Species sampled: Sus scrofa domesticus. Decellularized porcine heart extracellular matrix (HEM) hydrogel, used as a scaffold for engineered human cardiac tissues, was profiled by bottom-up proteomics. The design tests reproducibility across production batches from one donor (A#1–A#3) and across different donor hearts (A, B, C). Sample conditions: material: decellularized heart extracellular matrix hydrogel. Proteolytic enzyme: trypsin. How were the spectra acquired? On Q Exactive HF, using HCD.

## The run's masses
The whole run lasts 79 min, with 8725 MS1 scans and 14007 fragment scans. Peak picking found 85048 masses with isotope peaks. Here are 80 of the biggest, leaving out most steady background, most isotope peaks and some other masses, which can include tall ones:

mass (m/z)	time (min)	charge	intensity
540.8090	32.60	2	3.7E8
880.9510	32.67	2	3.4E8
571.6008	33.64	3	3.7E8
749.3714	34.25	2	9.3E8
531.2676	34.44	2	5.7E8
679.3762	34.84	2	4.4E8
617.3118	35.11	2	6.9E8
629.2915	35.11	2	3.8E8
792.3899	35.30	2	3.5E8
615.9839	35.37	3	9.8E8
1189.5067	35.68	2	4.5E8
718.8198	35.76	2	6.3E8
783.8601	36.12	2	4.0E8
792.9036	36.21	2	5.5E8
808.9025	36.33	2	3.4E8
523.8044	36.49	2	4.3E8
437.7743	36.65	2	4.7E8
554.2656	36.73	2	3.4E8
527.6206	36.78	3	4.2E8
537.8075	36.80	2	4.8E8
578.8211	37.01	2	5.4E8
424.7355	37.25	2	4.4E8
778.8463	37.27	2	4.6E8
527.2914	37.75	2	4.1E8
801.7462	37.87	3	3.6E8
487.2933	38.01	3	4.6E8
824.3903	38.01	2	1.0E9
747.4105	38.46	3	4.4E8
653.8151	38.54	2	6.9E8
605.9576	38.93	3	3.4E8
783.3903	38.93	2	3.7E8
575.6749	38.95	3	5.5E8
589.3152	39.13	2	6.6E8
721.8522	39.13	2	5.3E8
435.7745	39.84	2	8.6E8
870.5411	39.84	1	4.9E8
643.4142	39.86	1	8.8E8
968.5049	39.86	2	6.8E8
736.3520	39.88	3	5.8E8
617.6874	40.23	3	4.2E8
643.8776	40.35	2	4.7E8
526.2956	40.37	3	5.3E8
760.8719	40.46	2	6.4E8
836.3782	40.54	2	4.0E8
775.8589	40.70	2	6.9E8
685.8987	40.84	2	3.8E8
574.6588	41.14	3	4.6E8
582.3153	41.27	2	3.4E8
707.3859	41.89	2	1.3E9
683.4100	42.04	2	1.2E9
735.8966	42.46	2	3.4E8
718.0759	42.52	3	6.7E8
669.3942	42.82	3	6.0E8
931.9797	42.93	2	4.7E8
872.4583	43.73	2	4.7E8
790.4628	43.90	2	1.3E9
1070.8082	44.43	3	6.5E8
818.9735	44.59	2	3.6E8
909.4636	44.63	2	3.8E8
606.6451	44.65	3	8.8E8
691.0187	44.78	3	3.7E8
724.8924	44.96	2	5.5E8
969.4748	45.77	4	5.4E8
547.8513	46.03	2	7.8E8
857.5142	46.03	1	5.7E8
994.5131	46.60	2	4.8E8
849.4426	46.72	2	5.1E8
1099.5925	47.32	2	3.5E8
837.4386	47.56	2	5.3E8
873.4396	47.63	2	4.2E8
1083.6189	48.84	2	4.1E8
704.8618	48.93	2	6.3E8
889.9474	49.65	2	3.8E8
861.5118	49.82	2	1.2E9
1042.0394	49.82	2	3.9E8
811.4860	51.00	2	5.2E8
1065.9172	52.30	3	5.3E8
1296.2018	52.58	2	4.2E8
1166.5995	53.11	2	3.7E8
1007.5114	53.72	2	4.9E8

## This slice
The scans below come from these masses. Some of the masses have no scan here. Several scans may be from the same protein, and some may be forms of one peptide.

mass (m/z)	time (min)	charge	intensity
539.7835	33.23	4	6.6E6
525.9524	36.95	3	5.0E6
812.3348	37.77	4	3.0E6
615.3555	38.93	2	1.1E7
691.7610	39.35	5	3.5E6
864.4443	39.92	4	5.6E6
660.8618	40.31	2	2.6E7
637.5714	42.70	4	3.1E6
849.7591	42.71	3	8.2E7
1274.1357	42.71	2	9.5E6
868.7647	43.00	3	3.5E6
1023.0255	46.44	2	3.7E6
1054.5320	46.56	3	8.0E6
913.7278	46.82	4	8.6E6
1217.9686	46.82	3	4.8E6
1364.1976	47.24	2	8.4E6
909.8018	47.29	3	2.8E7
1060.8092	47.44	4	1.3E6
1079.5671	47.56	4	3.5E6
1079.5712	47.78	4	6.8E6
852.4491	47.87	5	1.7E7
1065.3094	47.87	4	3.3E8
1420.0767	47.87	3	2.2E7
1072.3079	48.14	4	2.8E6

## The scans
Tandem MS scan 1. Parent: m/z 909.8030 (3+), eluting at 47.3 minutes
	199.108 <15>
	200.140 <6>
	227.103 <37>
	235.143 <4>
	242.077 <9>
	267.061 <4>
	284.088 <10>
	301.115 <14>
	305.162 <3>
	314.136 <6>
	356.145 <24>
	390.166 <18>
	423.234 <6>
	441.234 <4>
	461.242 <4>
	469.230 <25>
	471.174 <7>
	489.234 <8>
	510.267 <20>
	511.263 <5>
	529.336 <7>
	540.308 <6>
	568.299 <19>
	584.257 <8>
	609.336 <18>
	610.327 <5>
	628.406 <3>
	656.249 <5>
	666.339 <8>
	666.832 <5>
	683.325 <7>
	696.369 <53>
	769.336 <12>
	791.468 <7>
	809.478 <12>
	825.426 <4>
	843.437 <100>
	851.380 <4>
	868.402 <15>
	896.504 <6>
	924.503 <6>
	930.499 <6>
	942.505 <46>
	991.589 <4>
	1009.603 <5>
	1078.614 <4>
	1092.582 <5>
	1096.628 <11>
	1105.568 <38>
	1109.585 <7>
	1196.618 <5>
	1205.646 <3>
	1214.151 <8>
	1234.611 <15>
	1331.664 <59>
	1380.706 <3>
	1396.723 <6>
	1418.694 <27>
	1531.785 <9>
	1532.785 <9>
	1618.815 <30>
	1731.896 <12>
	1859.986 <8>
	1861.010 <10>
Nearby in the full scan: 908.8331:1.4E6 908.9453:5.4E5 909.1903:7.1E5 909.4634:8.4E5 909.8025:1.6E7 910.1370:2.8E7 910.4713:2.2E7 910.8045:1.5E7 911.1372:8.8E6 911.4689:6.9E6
Sequence: NADPEELVKISLSPEYVFSVSTFR 99%
Protein: Collagen alpha-3(VI) chain (COL6A3, A0A8D0XST9)
Annotated peaks: 843.44 y7 | 1331.66 y11 | 696.37 y6 | 942.51 y8 | 1105.57 y9 | 227.10 PE internal | 1618.82 y14 | 1418.69 y12 | 469.23 PEEL internal | 356.15 PEE internal | 510.27 y4 | 568.30 PEELV internal | 609.34 y5 | 390.17 PEY internal | 868.40 b8 | 1234.61 y10 | 199.11 PE-28 internal | 301.12 b3 | 1731.90 y15 | 769.34 b7 | 284.09 b3-17 | 1532.79 y13 isotope | 1531.79 y13 | 1214.15 y21^2 | 666.34 y11^2 | 1859.99 y16 | 489.23 PEYV internal | 1109.59 b10 | 471.17 DPEE internal | 1396.72 b13 | 423.23 y3 | 924.50 y8-18 | 314.14 SPE internal | 930.50 y16^2 | 656.25 b6 | 1092.58 y19-17^2 | 1196.62 b11 | 825.43 y7-18 | 851.38 b8-17 | 305.16 y2-17

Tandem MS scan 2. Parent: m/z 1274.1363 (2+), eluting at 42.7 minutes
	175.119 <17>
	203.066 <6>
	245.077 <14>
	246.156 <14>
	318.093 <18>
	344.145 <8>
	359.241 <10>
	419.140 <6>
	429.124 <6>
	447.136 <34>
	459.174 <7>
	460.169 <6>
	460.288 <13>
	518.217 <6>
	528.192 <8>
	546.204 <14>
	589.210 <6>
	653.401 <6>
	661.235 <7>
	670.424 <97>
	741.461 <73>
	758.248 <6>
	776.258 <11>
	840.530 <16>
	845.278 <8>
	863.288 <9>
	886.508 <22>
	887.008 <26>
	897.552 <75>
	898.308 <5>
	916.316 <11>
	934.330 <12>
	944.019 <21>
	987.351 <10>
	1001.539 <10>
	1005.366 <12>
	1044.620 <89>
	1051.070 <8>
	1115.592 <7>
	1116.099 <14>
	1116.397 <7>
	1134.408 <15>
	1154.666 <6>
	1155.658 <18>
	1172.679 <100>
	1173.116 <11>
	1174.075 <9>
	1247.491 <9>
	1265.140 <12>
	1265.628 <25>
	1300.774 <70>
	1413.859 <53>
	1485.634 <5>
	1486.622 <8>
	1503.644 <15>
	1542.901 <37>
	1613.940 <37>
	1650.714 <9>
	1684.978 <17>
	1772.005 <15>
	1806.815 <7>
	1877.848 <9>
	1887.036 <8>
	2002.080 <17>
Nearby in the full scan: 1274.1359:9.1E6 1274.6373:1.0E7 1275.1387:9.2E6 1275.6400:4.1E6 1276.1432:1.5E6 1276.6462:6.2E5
Sequence: SDDEVDDSAAELKQFGVAPLTIAR 99%
Protein: Collagen alpha-3(VI) chain (COL6A3, A0A8D0XST9)
Annotated peaks: 1172.68 y11 | 670.42 y6 | 1044.62 y10 | 897.55 y9 | 741.46 y7 | 1300.77 y12 | 1413.86 y13 | 1613.94 y15 | 1542.90 y14 | 447.14 b4 | 887.01 y17^2 isotope | 1265.63 parent-17^2 | 886.51 y17^2 | 944.02 y18^2 | 1155.66 y11-17 | 318.09 b3 | 175.12 y1 | 1684.98 y16 | 840.53 y8 | 1772.01 y17 | 1134.41 b11 | 1503.64 b14 | 246.16 y2 | 245.08 DE internal | 546.20 b5 | 1116.10 y21^2 isotope | 460.29 y4 | 1005.37 b10 | 934.33 b9 | 776.26 b7 | 916.32 b9-18 | 359.24 y3 | 987.35 b10-18 | 1001.54 y19^2 | 863.29 b8 | 1650.71 b15 | 1877.85 b18 | 1247.49 b12 | 1887.04 y18 | 344.15 DEV internal | 845.28 b8-18 | 1486.62 b14-17 | 1051.07 y20^2 | 528.19 b5-18 | 661.24 b6 | 1115.59 y21^2 | 459.17 DDEV internal | 1116.40 b11-18 | 1806.82 b17 | 429.12 b4-18 | 419.14 a4 | 653.40 y6-17 | 758.25 b7-18 | 203.07 b2 | 1154.67 y11-18 | 1485.63 b14-18

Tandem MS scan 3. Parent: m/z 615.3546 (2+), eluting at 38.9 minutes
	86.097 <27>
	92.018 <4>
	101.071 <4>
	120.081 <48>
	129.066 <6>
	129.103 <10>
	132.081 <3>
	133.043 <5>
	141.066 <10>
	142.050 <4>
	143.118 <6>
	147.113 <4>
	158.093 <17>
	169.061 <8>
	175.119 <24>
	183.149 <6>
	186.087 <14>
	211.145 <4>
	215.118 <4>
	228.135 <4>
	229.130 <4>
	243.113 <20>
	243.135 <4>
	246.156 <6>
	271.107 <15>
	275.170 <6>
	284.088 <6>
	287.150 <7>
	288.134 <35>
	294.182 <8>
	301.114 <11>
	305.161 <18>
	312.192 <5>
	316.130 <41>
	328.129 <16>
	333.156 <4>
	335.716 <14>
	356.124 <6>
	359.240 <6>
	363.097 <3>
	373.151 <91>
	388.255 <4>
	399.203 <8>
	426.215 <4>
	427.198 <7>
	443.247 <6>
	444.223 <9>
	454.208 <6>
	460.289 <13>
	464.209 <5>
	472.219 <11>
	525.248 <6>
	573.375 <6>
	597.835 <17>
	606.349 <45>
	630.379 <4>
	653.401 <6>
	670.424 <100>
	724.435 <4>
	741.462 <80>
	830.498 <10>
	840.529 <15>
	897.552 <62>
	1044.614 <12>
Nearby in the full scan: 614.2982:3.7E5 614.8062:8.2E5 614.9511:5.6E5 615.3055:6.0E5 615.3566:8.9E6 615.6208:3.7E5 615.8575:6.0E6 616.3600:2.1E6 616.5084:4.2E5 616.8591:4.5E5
Against scan 2, the neutral mass is about 1317.56 Da lighter. The peaks in common include scan 2's y2, y3, y4, y6, y7, y8, y9 and y10. Shifted by that mass: scan 2's b14 to 186.09 (b1 here), b15 to 333.16 (b2 here).
Sequence: (cam)-QFGVAPLTIAR 60%
Protein: Collagen alpha-3(VI) chain (COL6A3, A0A8D0XST9), if the peptide is right
Annotated peaks: 670.42 y6 | 373.15 b3-17 | 741.46 y7 | 897.55 y9 | 120.08 imm. F | 606.35 parent-18^2 | 316.13 b2-17 | 86.10 imm. L/I | 175.12 y1 | 305.16 a2 | 158.09 a1 | 840.53 y8 | 335.72 y6^2 | 186.09 b1 | 460.29 y4 | 1044.61 y10 | 472.22 b4-17 | 294.18 PLT-18 internal | 653.40 y6-17 | 359.24 y3 | 246.16 y2 | 573.38 y5 | 183.15 PL-28 internal | 312.19 PLT internal | 211.15 PL internal | 333.16 b2 | 724.44 y7-17 | 101.07 imm. Q | 229.13 y2-17 | 228.14 GVA internal

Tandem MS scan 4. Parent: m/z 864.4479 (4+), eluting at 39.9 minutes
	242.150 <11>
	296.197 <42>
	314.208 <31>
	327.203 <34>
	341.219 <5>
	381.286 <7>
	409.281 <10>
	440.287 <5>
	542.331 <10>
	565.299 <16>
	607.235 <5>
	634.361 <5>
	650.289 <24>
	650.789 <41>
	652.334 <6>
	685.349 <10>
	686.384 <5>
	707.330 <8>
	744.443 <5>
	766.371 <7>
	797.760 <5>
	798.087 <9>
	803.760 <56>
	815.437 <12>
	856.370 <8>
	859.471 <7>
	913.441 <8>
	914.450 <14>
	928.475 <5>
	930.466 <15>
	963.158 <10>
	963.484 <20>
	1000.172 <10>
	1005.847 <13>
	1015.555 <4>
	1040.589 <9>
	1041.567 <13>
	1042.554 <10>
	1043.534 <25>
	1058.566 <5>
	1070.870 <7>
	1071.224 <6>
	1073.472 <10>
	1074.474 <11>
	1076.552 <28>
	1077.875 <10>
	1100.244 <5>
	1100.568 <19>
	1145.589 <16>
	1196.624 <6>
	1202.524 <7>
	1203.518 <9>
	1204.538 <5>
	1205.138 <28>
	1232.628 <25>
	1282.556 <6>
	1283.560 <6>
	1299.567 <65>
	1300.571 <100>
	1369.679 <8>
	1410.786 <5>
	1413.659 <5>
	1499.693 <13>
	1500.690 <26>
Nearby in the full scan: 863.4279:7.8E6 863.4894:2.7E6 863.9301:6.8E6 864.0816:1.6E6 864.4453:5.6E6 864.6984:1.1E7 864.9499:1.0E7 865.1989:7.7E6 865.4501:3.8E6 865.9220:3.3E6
Sequence: (cam)-VAVIQFSEDPRVEFLLNAHSSKDEVQNAVR 35%
Protein: Collagen alpha-3(VI) chain (COL6A3, A0A8D0XST9), if the peptide is right
Annotated peaks: 803.76 y21^3 | 327.20 b3 | 1205.14 y21^2 | 1076.55 y28^3 | 1232.63 y11 | 1043.53 b18^2 | 963.48 y25^3 isotope | 1145.59 y10 | 930.47 y8 | 914.45 b8-17 | 1005.85 y26^3 | 815.44 y7 | 685.35 y12^2 | 963.16 y25^3 | 1369.68 y12 | 913.44 y8-17 | 1196.62 y21-17^2 | 1058.57 y9 | 341.22 VIQ internal | 1100.24 y29^3 | 686.38 y6 | 440.29 b4

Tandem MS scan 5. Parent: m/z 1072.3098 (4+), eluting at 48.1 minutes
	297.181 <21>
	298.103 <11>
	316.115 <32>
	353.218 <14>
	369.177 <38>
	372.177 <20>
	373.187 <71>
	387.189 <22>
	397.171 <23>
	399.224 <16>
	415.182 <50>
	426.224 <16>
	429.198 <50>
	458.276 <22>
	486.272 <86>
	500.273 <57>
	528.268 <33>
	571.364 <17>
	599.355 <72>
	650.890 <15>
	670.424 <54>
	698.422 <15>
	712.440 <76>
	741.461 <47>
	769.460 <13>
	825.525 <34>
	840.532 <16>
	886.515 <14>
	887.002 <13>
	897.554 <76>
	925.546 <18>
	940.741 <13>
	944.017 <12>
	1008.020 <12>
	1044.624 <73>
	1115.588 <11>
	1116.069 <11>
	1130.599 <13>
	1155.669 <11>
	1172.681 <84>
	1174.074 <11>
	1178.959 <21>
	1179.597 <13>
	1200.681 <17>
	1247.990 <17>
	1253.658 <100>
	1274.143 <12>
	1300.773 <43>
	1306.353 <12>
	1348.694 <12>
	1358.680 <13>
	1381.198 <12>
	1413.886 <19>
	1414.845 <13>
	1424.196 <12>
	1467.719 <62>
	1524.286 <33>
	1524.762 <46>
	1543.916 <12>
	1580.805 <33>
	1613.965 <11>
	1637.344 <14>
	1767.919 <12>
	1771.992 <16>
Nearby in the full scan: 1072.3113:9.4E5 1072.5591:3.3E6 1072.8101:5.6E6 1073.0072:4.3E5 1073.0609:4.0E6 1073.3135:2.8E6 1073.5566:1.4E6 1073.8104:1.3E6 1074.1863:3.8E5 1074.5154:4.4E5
Sequence: IEEGVPQFLILISS(fo)GKSDDEVDDSAAELKQFGVAPLTIAR 50% or IEEGVPQFLILISSGKS(fo)DDEVDDSAAELKQFGVAPLTIAR 20% or IEEGVPQFLILIS(fo)SGKSDDEVDDSAAELKQFGVAPLTIAR 20%
Localization is not certain.
Protein: Collagen alpha-3(VI) chain (COL6A3, A0A8D0XST9)
Annotated peaks under the best match: 1253.66 y35^3 | 486.27 PQFL internal | 1172.68 y11 | 712.44 PQFLIL internal | 897.55 y9 | 1044.62 y10 | 599.36 PQFLI internal | 373.19 PQF internal | 1467.72 y28^2 | 500.27 a5 | 670.42 y6 | 415.18 EEGV internal | 429.20 b4 | 741.46 y7 | 1300.77 y12 | 528.27 b5 | 1580.81 y30^2 | 316.12 EEG internal | 372.18 b3 | 840.53 y8 | 1771.99 y17 | 698.42 y13-18^2 | 650.89 y12^2 | 1637.34 y31^2 | 886.52 y17^2 | 944.02 y18^2 | 1424.20 y27^2 | 1274.14 y24^2 | 1348.69 y38^3 | 298.10 EEG-18 internal | 1115.59 y21^2

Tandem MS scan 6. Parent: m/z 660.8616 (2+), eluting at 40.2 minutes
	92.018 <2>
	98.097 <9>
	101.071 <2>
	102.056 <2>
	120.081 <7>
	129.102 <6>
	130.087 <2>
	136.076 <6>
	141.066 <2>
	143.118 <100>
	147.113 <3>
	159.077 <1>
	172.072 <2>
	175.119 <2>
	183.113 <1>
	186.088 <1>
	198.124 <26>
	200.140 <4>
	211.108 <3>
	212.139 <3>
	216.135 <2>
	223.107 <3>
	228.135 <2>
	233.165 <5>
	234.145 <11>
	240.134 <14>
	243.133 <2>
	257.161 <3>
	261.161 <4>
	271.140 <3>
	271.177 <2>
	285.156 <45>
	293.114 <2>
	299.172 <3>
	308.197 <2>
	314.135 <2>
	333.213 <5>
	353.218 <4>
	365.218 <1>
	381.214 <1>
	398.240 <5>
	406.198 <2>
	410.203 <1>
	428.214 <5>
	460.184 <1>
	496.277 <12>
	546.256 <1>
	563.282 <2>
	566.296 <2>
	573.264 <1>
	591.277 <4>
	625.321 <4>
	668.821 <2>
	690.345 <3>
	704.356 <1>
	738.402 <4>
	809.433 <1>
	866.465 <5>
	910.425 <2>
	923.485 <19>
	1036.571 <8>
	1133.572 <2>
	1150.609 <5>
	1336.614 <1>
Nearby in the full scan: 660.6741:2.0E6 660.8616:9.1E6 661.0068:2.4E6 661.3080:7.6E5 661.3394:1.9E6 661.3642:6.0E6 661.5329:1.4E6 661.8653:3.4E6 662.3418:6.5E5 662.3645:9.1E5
Sequence: (cam)-INIGGALEYVSK 80%
Protein: Collagen alpha-3(VI) chain (COL6A3, A0A8D0XST9), if the peptide is right
Annotated peaks: 143.12 a1 | 285.16 b2 | 923.49 y9 | 496.28 y4 | 234.15 y2 | 1036.57 y10 | 136.08 imm. Y | 129.10 y1-18 | 1150.61 y11 | 866.47 y8 | 333.21 y3 | 398.24 b3 | 625.32 y5 | 738.40 y6 | 200.14 NI-28 internal | 147.11 y1 | 257.16 a2 | 299.17 IGGA internal | 216.14 y2-18 | 243.13 LE internal | 228.14 NI internal | 566.30 b6-17 | 1133.57 y11-17 | 406.20 LEY internal | 102.06 imm. E | 293.11 EY internal | 130.09 y1-17 | 186.09 GGA internal | 809.43 y7 | 381.21 b3-17

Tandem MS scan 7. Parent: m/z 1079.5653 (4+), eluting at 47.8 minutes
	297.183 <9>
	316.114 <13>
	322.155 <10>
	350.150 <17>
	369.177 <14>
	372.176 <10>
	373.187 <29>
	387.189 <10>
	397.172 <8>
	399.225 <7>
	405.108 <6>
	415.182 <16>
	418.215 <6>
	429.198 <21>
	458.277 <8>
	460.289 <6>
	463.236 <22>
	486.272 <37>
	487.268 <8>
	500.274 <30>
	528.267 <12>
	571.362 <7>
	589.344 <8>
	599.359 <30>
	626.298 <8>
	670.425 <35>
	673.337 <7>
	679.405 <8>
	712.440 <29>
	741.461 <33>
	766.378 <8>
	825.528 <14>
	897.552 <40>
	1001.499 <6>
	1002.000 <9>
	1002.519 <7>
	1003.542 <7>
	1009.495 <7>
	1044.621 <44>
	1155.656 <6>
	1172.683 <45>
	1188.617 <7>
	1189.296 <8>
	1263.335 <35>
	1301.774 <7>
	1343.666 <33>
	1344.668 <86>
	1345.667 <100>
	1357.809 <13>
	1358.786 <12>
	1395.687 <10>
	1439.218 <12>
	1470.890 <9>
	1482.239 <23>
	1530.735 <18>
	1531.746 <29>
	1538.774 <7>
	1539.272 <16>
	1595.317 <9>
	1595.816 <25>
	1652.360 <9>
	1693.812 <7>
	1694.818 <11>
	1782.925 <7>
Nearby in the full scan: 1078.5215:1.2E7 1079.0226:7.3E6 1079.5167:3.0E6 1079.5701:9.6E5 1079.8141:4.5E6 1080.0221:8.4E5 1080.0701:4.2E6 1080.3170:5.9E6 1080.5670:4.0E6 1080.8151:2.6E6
Sequence: IEEGVPQFLILISSGKSDDEVDDSAAELK(cam)QFGVAPLTIAR 40%
Protein: Collagen alpha-3(VI) chain (COL6A3, A0A8D0XST9), if the peptide is right
Annotated peaks: 1172.68 y11 | 1044.62 y10 | 897.55 y9 | 486.27 PQFL internal | 670.43 y6 | 1263.34 y35^3 | 741.46 y7 | 599.36 PQFLI internal | 500.27 a5 | 712.44 PQFLIL internal | 373.19 PQF internal | 1595.82 y30^2 isotope | 1482.24 y28^2 | 429.20 b4 | 415.18 EEGV internal | 1539.27 y29^2 isotope | 316.11 EEG internal | 1357.81 y12 | 528.27 b5 | 372.18 b3 | 1470.89 y13 | 1595.32 y30^2 | 679.41 y12^2 | 1538.77 y29^2 | 460.29 y4 | 1155.66 y11-17

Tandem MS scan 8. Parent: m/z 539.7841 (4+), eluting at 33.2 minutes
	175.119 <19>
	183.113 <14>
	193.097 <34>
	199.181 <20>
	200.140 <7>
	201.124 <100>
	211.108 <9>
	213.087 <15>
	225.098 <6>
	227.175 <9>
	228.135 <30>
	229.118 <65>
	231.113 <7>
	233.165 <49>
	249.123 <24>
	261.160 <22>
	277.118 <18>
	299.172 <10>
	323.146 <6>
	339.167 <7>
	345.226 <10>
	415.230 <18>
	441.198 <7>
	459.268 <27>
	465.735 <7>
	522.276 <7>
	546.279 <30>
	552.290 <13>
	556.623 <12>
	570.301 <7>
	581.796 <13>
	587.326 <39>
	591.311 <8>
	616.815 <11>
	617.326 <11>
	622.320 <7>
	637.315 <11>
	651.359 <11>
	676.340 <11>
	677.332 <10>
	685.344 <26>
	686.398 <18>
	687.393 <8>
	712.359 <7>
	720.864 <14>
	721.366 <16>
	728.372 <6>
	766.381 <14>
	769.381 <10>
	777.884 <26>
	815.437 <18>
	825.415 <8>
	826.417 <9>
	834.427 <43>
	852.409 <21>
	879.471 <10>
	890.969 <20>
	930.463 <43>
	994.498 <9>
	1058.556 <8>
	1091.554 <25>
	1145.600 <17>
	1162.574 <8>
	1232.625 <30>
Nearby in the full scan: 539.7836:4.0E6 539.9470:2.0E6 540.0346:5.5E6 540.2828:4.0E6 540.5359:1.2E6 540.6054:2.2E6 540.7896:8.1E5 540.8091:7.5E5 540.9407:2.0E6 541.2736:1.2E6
Sequence: VEFLLNAHSSKDEVQNAVR 99%
Protein: Collagen alpha-3(VI) chain (COL6A3, A0A8D0XST9)
Annotated peaks: 201.12 a2 | 229.12 b2 | 233.17 FL-28 internal | 930.46 y8 | 834.43 y15^2 | 587.33 y5 | 1232.63 y11 | 228.14 LN internal | 459.27 y4 | 777.88 y14^2 | 685.34 y12^2 | 249.12 EF-28 internal | 261.16 FL internal | 890.97 y16^2 | 199.18 LL-28 internal | 175.12 y1 | 686.40 y6 | 277.12 EF internal | 815.44 y7 | 1145.60 y10 | 721.37 y13^2 isotope | 720.86 y13^2 | 556.62 y15^3 | 676.34 y12-18^2 | 616.82 y11^2 | 345.23 y3 | 299.17 LNA internal | 227.18 LL internal | 211.11 b2-18 | 994.50 b9-17 | 825.42 y15-18^2 | 1058.56 y9 | 570.30 y5-17 | 200.14 LN-28 internal | 465.74 y8^2 | 323.15 NAH internal | 225.10 HS internal

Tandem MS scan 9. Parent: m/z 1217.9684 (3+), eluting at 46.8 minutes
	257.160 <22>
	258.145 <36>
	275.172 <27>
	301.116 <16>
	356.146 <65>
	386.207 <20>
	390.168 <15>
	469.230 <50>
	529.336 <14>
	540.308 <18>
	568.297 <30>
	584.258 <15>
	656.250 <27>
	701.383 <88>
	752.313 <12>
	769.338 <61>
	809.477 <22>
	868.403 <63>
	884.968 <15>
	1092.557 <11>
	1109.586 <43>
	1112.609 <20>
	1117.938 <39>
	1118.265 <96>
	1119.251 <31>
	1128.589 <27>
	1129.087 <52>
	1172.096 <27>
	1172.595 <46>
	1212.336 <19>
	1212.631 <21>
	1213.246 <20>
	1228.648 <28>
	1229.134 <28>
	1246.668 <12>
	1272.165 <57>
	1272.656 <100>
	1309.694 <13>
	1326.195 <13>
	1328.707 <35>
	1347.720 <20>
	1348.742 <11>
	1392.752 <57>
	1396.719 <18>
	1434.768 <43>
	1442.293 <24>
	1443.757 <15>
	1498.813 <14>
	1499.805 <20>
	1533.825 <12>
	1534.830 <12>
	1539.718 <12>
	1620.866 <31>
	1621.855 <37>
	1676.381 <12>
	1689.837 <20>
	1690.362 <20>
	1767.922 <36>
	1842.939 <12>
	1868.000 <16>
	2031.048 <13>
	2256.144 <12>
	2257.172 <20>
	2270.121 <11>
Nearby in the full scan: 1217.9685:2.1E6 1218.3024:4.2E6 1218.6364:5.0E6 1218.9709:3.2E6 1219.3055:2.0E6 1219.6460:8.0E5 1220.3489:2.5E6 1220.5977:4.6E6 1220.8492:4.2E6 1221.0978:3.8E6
Relative to scan 1, this peptide measures about 924.50 Da heavier. The peaks in common include scan 1's b3, b6, b7, b8, b10 and b13. Moved by the same mass: that scan's y3 to 1347.72 (y11 here), y4 to 1434.77 (y12 here), y5 to 1533.83 (y13 here), y6 to 1620.87 (y14 here), y7 to 1767.92 (y15 here).
Sequence: NADPEELVKISLSPEYVFSVSTFRELPSLEQK 99%
Protein: Collagen alpha-3(VI) chain (COL6A3, A0A8D0XST9)
Annotated peaks: 1272.66 y22^2 isotope | 701.38 y6 | 356.15 PEE internal | 868.40 b8 | 769.34 b7 | 1272.17 y22^2 | 1392.75 y24^2 | 1129.09 y19^2 isotope | 469.23 PEEL internal | 1172.60 y20^2 isotope | 1109.59 b10 | 1434.77 y12 | 1767.92 y15 | 258.15 y2-17 | 1328.71 y23^2 | 1620.87 y14 | 568.30 PEELV internal | 1228.65 y21^2 | 1128.59 y19^2 | 656.25 b6 | 1172.10 y20^2 | 275.17 y2 | 1442.29 y25^2 | 257.16 y2-18 | 1347.72 y11 | 386.21 y3-18 | 1396.72 b13 | 301.12 b3 | 390.17 PEY internal | 1498.81 y26^2 | 1309.69 b12 | 1246.67 y10 | 1534.83 y13 isotope | 1676.38 y29^2 | 2256.14 y19 | 752.31 b7-17 | 1533.83 y13 | 1092.56 b10-17

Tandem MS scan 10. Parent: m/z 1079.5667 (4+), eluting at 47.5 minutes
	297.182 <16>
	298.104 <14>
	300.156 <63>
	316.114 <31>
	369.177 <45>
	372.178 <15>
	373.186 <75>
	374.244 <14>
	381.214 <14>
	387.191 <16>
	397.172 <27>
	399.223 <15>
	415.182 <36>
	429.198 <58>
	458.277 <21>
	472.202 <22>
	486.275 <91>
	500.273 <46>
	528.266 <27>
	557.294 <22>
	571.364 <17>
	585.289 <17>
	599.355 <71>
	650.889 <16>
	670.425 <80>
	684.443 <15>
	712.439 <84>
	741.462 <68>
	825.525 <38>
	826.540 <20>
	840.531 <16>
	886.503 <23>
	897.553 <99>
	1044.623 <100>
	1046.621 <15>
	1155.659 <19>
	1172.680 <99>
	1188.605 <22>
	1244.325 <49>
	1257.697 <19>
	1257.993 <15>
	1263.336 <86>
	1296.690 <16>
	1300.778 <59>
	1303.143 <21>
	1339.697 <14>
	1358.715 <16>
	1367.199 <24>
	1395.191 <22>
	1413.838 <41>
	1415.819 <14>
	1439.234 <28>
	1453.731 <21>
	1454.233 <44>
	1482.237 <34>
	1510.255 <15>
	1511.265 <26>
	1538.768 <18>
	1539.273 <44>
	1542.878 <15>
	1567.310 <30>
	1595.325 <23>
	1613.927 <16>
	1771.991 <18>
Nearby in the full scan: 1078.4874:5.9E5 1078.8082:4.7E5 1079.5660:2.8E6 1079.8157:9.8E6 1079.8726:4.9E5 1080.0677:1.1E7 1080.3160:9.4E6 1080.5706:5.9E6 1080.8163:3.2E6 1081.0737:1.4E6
Sequence: not identified

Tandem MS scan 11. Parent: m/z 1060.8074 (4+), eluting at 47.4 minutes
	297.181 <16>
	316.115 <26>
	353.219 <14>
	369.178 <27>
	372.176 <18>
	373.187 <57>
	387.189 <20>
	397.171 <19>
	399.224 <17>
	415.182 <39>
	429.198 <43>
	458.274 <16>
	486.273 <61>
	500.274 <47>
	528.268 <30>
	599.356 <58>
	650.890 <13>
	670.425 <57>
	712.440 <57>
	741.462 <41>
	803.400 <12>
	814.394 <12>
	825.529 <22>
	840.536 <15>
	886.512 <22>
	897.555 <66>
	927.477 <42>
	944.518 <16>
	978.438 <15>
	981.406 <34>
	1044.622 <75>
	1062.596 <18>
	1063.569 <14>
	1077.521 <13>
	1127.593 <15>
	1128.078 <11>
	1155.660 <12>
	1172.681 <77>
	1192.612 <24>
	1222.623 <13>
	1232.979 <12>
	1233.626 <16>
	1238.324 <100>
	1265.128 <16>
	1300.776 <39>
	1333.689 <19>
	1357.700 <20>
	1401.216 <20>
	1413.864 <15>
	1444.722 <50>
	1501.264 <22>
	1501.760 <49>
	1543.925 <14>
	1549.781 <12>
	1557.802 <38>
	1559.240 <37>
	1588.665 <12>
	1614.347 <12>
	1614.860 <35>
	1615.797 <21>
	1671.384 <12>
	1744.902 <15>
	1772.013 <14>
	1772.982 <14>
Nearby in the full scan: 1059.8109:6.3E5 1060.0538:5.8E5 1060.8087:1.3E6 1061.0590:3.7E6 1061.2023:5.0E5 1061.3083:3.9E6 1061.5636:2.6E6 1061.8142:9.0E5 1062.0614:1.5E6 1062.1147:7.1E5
Sequence: IEEGVPQFLILISSGKSD(-h2o)DEVDDSAAELKQFGVAPLTIAR 10% or IEEGVPQFLILISSGKSDD(-h2o)EVDDSAAELKQFGVAPLTIAR 10% or IEEGVPQFLILISSGKSDDEVDD(-h2o)SAAELKQFGVAPLTIAR 10% or IEEGVPQFLILISSGKSDDEVD(-h2o)DSAAELKQFGVAPLTIAR 10%
Localization is not certain.
Protein: Collagen alpha-3(VI) chain (COL6A3, A0A8D0XST9), if the peptide is right
Annotated peaks under the best match: 1238.32 y35^3 | 1172.68 y11 | 1044.62 y10 | 897.56 y9 | 486.27 PQFL internal | 599.36 PQFLI internal | 712.44 PQFLIL internal | 670.43 y6 | 373.19 PQF internal | 1444.72 y28^2 | 1501.76 y29^2 isotope | 500.27 a5 | 429.20 b4 | 741.46 y7 | 1300.78 y12 | 415.18 EEGV internal | 1557.80 y30^2 | 1614.86 y31^2 isotope | 528.27 b5 | 316.12 EEG internal | 1501.26 y29^2 | 886.51 y17^2 | 1357.70 y26^2 | 1401.22 y27^2 | 372.18 b3 | 1265.13 y24^2 | 1413.86 y13 | 840.54 y8 | 1772.01 y17 | 650.89 y12^2 | 1155.66 y11-17 | 1614.35 y31^2

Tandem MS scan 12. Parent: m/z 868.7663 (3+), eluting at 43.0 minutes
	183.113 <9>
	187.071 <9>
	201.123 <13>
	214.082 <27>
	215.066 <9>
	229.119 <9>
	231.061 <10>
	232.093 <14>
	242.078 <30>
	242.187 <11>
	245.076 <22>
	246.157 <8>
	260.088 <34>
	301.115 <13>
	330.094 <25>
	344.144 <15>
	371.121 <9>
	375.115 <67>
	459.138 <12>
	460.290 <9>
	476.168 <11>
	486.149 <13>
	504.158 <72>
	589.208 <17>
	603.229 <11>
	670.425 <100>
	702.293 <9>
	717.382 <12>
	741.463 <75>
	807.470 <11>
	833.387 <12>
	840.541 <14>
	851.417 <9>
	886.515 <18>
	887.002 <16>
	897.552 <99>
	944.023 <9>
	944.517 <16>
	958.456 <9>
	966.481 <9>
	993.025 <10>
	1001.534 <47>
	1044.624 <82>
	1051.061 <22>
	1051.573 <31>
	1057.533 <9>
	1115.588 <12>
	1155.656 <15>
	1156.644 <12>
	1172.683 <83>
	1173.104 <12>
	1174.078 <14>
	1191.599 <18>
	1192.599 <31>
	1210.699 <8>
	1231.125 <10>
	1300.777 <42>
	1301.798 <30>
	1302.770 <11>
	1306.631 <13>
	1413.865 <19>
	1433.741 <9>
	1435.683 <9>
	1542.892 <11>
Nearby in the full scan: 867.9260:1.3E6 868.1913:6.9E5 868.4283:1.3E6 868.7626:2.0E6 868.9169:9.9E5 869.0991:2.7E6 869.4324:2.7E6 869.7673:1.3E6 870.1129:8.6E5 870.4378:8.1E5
Relative to scan 2, the neutral mass is about 57.02 Da heavier. Shared peaks include scan 2's y12, y13, y14, y17^2, y18^2, y19^2, y20^2 and y21^2. Shifted by that mass: that scan's b2 to 260.09, b3 to 375.12, b4 to 504.16, b5 to 603.23.
Sequence: (cam)-SDDEVDDSAAELKQFGVAPLTIAR 75%
Protein: Collagen alpha-3(VI) chain (COL6A3, A0A8D0XST9), if the peptide is right
Annotated peaks: 670.43 y6 | 897.55 y9 | 1172.68 y11 | 1044.62 y10 | 741.46 y7 | 504.16 b4 | 375.12 b3 | 1001.53 y19^2 | 1300.78 y12 | 260.09 b2 | 242.08 b2-18 | 1051.06 y20^2 | 245.08 DE internal | 1413.87 y13 | 886.52 y17^2 | 944.52 y18^2 isotope | 344.14 DEV internal | 1155.66 y11-17 | 232.09 a2 | 840.54 y8 | 201.12 EV-28 internal | 486.15 b4-18 | 1115.59 y21^2 | 1173.10 y22^2 | 1542.89 y14 | 603.23 b5 | 242.19 LK internal | 807.47 y15^2 | 993.03 y19-17^2 | 231.06 DD internal | 944.02 y18^2 | 229.12 EV internal | 460.29 y4 | 246.16 y2

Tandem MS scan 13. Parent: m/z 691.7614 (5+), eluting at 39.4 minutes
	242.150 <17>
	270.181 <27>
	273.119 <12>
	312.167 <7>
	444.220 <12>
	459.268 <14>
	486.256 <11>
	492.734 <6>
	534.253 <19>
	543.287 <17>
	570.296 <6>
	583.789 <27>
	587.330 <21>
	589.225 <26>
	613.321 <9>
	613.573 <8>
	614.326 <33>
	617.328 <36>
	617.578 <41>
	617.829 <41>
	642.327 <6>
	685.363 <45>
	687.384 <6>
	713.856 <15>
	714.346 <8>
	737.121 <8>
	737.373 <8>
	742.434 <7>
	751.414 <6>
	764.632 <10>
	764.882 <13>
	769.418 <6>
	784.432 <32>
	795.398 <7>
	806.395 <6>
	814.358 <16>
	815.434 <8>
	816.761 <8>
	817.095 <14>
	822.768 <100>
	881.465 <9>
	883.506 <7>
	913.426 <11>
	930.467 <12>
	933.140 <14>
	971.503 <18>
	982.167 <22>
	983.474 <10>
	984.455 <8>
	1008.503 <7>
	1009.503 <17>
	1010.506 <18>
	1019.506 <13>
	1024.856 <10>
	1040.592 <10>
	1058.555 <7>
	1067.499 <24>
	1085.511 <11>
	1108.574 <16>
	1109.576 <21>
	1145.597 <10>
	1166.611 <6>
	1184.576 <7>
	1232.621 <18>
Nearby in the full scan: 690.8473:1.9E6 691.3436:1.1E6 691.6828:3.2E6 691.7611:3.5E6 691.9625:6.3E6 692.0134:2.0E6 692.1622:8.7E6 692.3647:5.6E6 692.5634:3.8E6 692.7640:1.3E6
Against scan 8, the neutral mass is about 1298.66 Da heavier. Recurring here: scan 8's y4, y5, y7, y8, y9, y10 and y11.
Sequence: VAVIQFSEDPRVEFLLNAH(cam)SSKDEVQNAVR 90%
Protein: Collagen alpha-3(VI) chain (COL6A3, A0A8D0XST9)
Annotated peaks: 822.77 y21^3 | 270.18 b3 | 982.17 y25^3 | 587.33 y5 | 1232.62 y11 | 713.86 y12^2 | 459.27 y4 | 933.14 y24^3 | 930.47 y8 | 913.43 y8-17 | 1024.86 y26^3 | 1145.60 y10 | 613.32 y16^3 | 815.43 y7 | 1058.56 y9 | 570.30 y5-17 | 806.40 y14^2

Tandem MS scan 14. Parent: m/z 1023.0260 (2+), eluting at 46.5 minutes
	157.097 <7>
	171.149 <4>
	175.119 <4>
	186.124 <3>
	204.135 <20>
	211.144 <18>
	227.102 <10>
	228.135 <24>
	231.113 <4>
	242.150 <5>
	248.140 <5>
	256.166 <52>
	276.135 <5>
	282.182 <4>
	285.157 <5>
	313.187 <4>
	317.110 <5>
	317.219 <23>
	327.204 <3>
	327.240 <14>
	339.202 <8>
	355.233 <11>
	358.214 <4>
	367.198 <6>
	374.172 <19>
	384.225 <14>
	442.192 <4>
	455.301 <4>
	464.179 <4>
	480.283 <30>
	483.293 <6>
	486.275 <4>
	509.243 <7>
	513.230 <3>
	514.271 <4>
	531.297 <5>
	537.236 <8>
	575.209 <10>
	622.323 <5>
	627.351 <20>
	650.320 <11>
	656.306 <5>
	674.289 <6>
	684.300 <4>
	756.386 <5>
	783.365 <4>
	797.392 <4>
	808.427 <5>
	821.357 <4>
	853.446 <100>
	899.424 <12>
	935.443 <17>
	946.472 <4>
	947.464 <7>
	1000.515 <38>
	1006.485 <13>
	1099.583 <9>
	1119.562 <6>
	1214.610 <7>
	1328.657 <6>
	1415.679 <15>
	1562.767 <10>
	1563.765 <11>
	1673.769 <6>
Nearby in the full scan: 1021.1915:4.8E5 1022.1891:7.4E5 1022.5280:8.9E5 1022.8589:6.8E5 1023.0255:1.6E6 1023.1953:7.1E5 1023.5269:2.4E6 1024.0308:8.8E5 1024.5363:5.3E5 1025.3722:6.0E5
Sequence: no peptide assigned

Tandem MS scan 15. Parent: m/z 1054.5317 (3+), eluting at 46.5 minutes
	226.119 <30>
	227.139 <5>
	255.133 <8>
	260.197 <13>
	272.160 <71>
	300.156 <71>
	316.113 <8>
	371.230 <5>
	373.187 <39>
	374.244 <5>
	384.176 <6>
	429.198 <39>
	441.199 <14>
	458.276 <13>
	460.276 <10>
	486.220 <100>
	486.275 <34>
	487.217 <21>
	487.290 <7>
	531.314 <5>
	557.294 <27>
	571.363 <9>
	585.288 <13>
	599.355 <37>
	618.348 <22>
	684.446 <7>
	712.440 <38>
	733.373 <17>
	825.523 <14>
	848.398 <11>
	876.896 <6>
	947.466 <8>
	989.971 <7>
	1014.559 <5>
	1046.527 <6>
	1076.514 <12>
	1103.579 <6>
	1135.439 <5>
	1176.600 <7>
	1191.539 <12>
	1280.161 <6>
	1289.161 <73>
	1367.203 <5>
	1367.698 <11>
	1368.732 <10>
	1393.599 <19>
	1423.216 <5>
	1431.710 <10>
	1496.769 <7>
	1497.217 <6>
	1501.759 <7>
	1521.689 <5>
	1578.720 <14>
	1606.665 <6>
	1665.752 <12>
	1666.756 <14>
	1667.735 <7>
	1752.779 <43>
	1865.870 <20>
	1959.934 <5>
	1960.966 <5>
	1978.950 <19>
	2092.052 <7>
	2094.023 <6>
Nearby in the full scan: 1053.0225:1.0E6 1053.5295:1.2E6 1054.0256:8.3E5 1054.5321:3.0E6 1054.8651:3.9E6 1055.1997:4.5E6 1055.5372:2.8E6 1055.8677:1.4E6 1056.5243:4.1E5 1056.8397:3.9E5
Sequence: (cam)-IEEGVPQFLILISSGKSDDEVDDSAAELK 75%
Protein: Collagen alpha-3(VI) chain (COL6A3, A0A8D0XST9), if the peptide is right
Annotated peaks: 486.22 b4 | 1289.16 y24^2 | 300.16 b2 | 272.16 a2 | 1752.78 y17 | 429.20 b3 | 373.19 PQF internal | 712.44 PQFLIL internal | 599.36 PQFLI internal | 486.28 PQFL internal | 226.12 PQ internal | 557.29 a5 | 618.35 y6 | 1865.87 y18 | 1393.60 y13 | 1978.95 y19 | 733.37 y7 | 1578.72 y15 | 1666.76 y16 isotope | 585.29 b5 | 260.20 y2 | 1076.51 y10 | 1665.75 y16 | 1191.54 y11 | 848.40 y8 | 1367.70 y26^2 isotope | 1431.71 y27^2 | 460.28 y4 | 316.11 EEG internal | 947.47 y9 | 2092.05 y20 | 1176.60 y22^2 | 989.97 y19^2 | 1046.53 y20^2 | 876.90 y17^2 | 1280.16 y24-18^2 | 1960.97 y19-18 | 1367.20 y26^2 | 1521.69 y14 | 531.31 y5 | 1423.22 y27-17^2 | 371.23 y3-18 | 374.24 FLI internal

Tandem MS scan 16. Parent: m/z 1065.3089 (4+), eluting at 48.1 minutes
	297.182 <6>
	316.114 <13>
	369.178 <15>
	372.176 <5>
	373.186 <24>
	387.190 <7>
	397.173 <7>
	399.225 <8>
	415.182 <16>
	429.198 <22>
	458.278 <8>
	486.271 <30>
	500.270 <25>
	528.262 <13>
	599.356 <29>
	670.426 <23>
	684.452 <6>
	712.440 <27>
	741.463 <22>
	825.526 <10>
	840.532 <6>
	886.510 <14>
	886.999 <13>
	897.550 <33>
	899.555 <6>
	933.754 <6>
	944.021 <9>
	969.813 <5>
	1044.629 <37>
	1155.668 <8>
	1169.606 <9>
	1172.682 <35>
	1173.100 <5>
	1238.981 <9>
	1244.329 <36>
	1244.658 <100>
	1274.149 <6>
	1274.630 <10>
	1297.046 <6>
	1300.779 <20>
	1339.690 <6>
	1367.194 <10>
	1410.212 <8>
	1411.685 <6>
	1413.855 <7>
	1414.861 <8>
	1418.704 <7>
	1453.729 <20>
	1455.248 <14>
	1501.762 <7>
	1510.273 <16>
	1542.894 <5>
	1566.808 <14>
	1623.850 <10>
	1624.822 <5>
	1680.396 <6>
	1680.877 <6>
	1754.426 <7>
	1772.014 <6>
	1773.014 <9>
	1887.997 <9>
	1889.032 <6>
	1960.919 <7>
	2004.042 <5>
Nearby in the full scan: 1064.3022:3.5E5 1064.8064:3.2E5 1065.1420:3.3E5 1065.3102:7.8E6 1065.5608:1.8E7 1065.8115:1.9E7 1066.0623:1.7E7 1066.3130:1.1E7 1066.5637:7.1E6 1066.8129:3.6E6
Compared with scan 2, the neutral mass is about 1710.95 Da heavier. The peaks in common include that scan's y10, y11, y12, y13, y14, y17, y17^2 and y18^2.
Sequence: IEEGVPQFLILISSGKSDDEVDDSAAELKQFGVAPLTIAR 99%
Protein: Collagen alpha-3(VI) chain (COL6A3, A0A8D0XST9)
Annotated peaks: 1244.66 y35^3 isotope | 1044.63 y10 | 1244.33 y35^3 | 1172.68 y11 | 897.55 y9 | 486.27 PQFL internal | 599.36 PQFLI internal | 712.44 PQFLIL internal | 500.27 a5 | 373.19 PQF internal | 670.43 y6 | 741.46 y7 | 429.20 b4 | 1453.73 y28^2 | 1300.78 y12 | 415.18 EEGV internal | 1510.27 y29^2 | 1566.81 y30^2 | 886.51 y17^2 | 528.26 b5 | 316.11 EEG internal | 1773.01 y17 isotope | 944.02 y18^2 | 1410.21 y27^2 | 1155.67 y11-17 | 1414.86 y13 isotope | 1413.86 y13 | 1501.76 y29-17^2 | 840.53 y8 | 1772.01 y17 | 1274.15 y24^2 | 1173.10 y22^2 | 1542.89 y14 | 372.18 b3

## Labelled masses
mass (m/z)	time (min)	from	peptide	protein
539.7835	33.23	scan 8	VEFLLNAHSSKDEVQNAVR	COL6A3
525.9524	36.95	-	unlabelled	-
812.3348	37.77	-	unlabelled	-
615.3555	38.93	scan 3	(cam)-QFGVAPLTIAR (uncertain)	COL6A3, if the peptide is right
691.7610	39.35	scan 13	VAVIQFSEDPRVEFLLNAH(cam)SSKDEVQNAVR	COL6A3
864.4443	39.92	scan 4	(cam)-VAVIQFSEDPRVEFLLNAHSSKDEVQNAVR (only a guess)	COL6A3, if the peptide is right
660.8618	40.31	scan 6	(cam)-INIGGALEYVSK (uncertain)	COL6A3, if the peptide is right
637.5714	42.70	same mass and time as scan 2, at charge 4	SDDEVDDSAAELKQFGVAPLTIAR	COL6A3
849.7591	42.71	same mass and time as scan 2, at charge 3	SDDEVDDSAAELKQFGVAPLTIAR	COL6A3
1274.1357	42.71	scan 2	SDDEVDDSAAELKQFGVAPLTIAR	COL6A3
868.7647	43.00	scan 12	(cam)-SDDEVDDSAAELKQFGVAPLTIAR (uncertain)	COL6A3, if the peptide is right
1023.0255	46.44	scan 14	unlabelled	-
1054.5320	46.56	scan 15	(cam)-IEEGVPQFLILISSGKSDDEVDDSAAELK (uncertain)	COL6A3, if the peptide is right
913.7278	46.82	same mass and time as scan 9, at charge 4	NADPEELVKISLSPEYVFSVSTFRELPSLEQK	COL6A3
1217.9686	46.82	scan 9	NADPEELVKISLSPEYVFSVSTFRELPSLEQK	COL6A3
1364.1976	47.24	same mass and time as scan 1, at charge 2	NADPEELVKISLSPEYVFSVSTFR	COL6A3
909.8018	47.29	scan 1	NADPEELVKISLSPEYVFSVSTFR	COL6A3
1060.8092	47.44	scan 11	IEEGVPQFLILISSGKSD(-h2o)DEVDDSAAELKQFGVAPLTIAR (only a guess)	COL6A3, if the peptide is right
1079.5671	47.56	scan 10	unlabelled	-
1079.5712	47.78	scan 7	IEEGVPQFLILISSGKSDDEVDDSAAELK(cam)QFGVAPLTIAR (only a guess)	COL6A3, if the peptide is right
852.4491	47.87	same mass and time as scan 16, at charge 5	IEEGVPQFLILISSGKSDDEVDDSAAELKQFGVAPLTIAR	COL6A3
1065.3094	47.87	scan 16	IEEGVPQFLILISSGKSDDEVDDSAAELKQFGVAPLTIAR	COL6A3
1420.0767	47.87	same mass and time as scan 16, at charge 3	IEEGVPQFLILISSGKSDDEVDDSAAELKQFGVAPLTIAR	COL6A3
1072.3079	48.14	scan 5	IEEGVPQFLILISS(fo)GKSDDEVDDSAAELKQFGVAPLTIAR (site uncertain)	COL6A3

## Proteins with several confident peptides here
- Scans 1, 2, 5, 8, 9, 13 and 16: 6 peptides of Collagen alpha-3(VI) chain (COL6A3, A0A8D0XST9). These scans cover residues 1270-1299 and 1331-1402 of its 3191 residues. Scans 3, 4, 6, 7, 11, 12 and 15 may belong here too.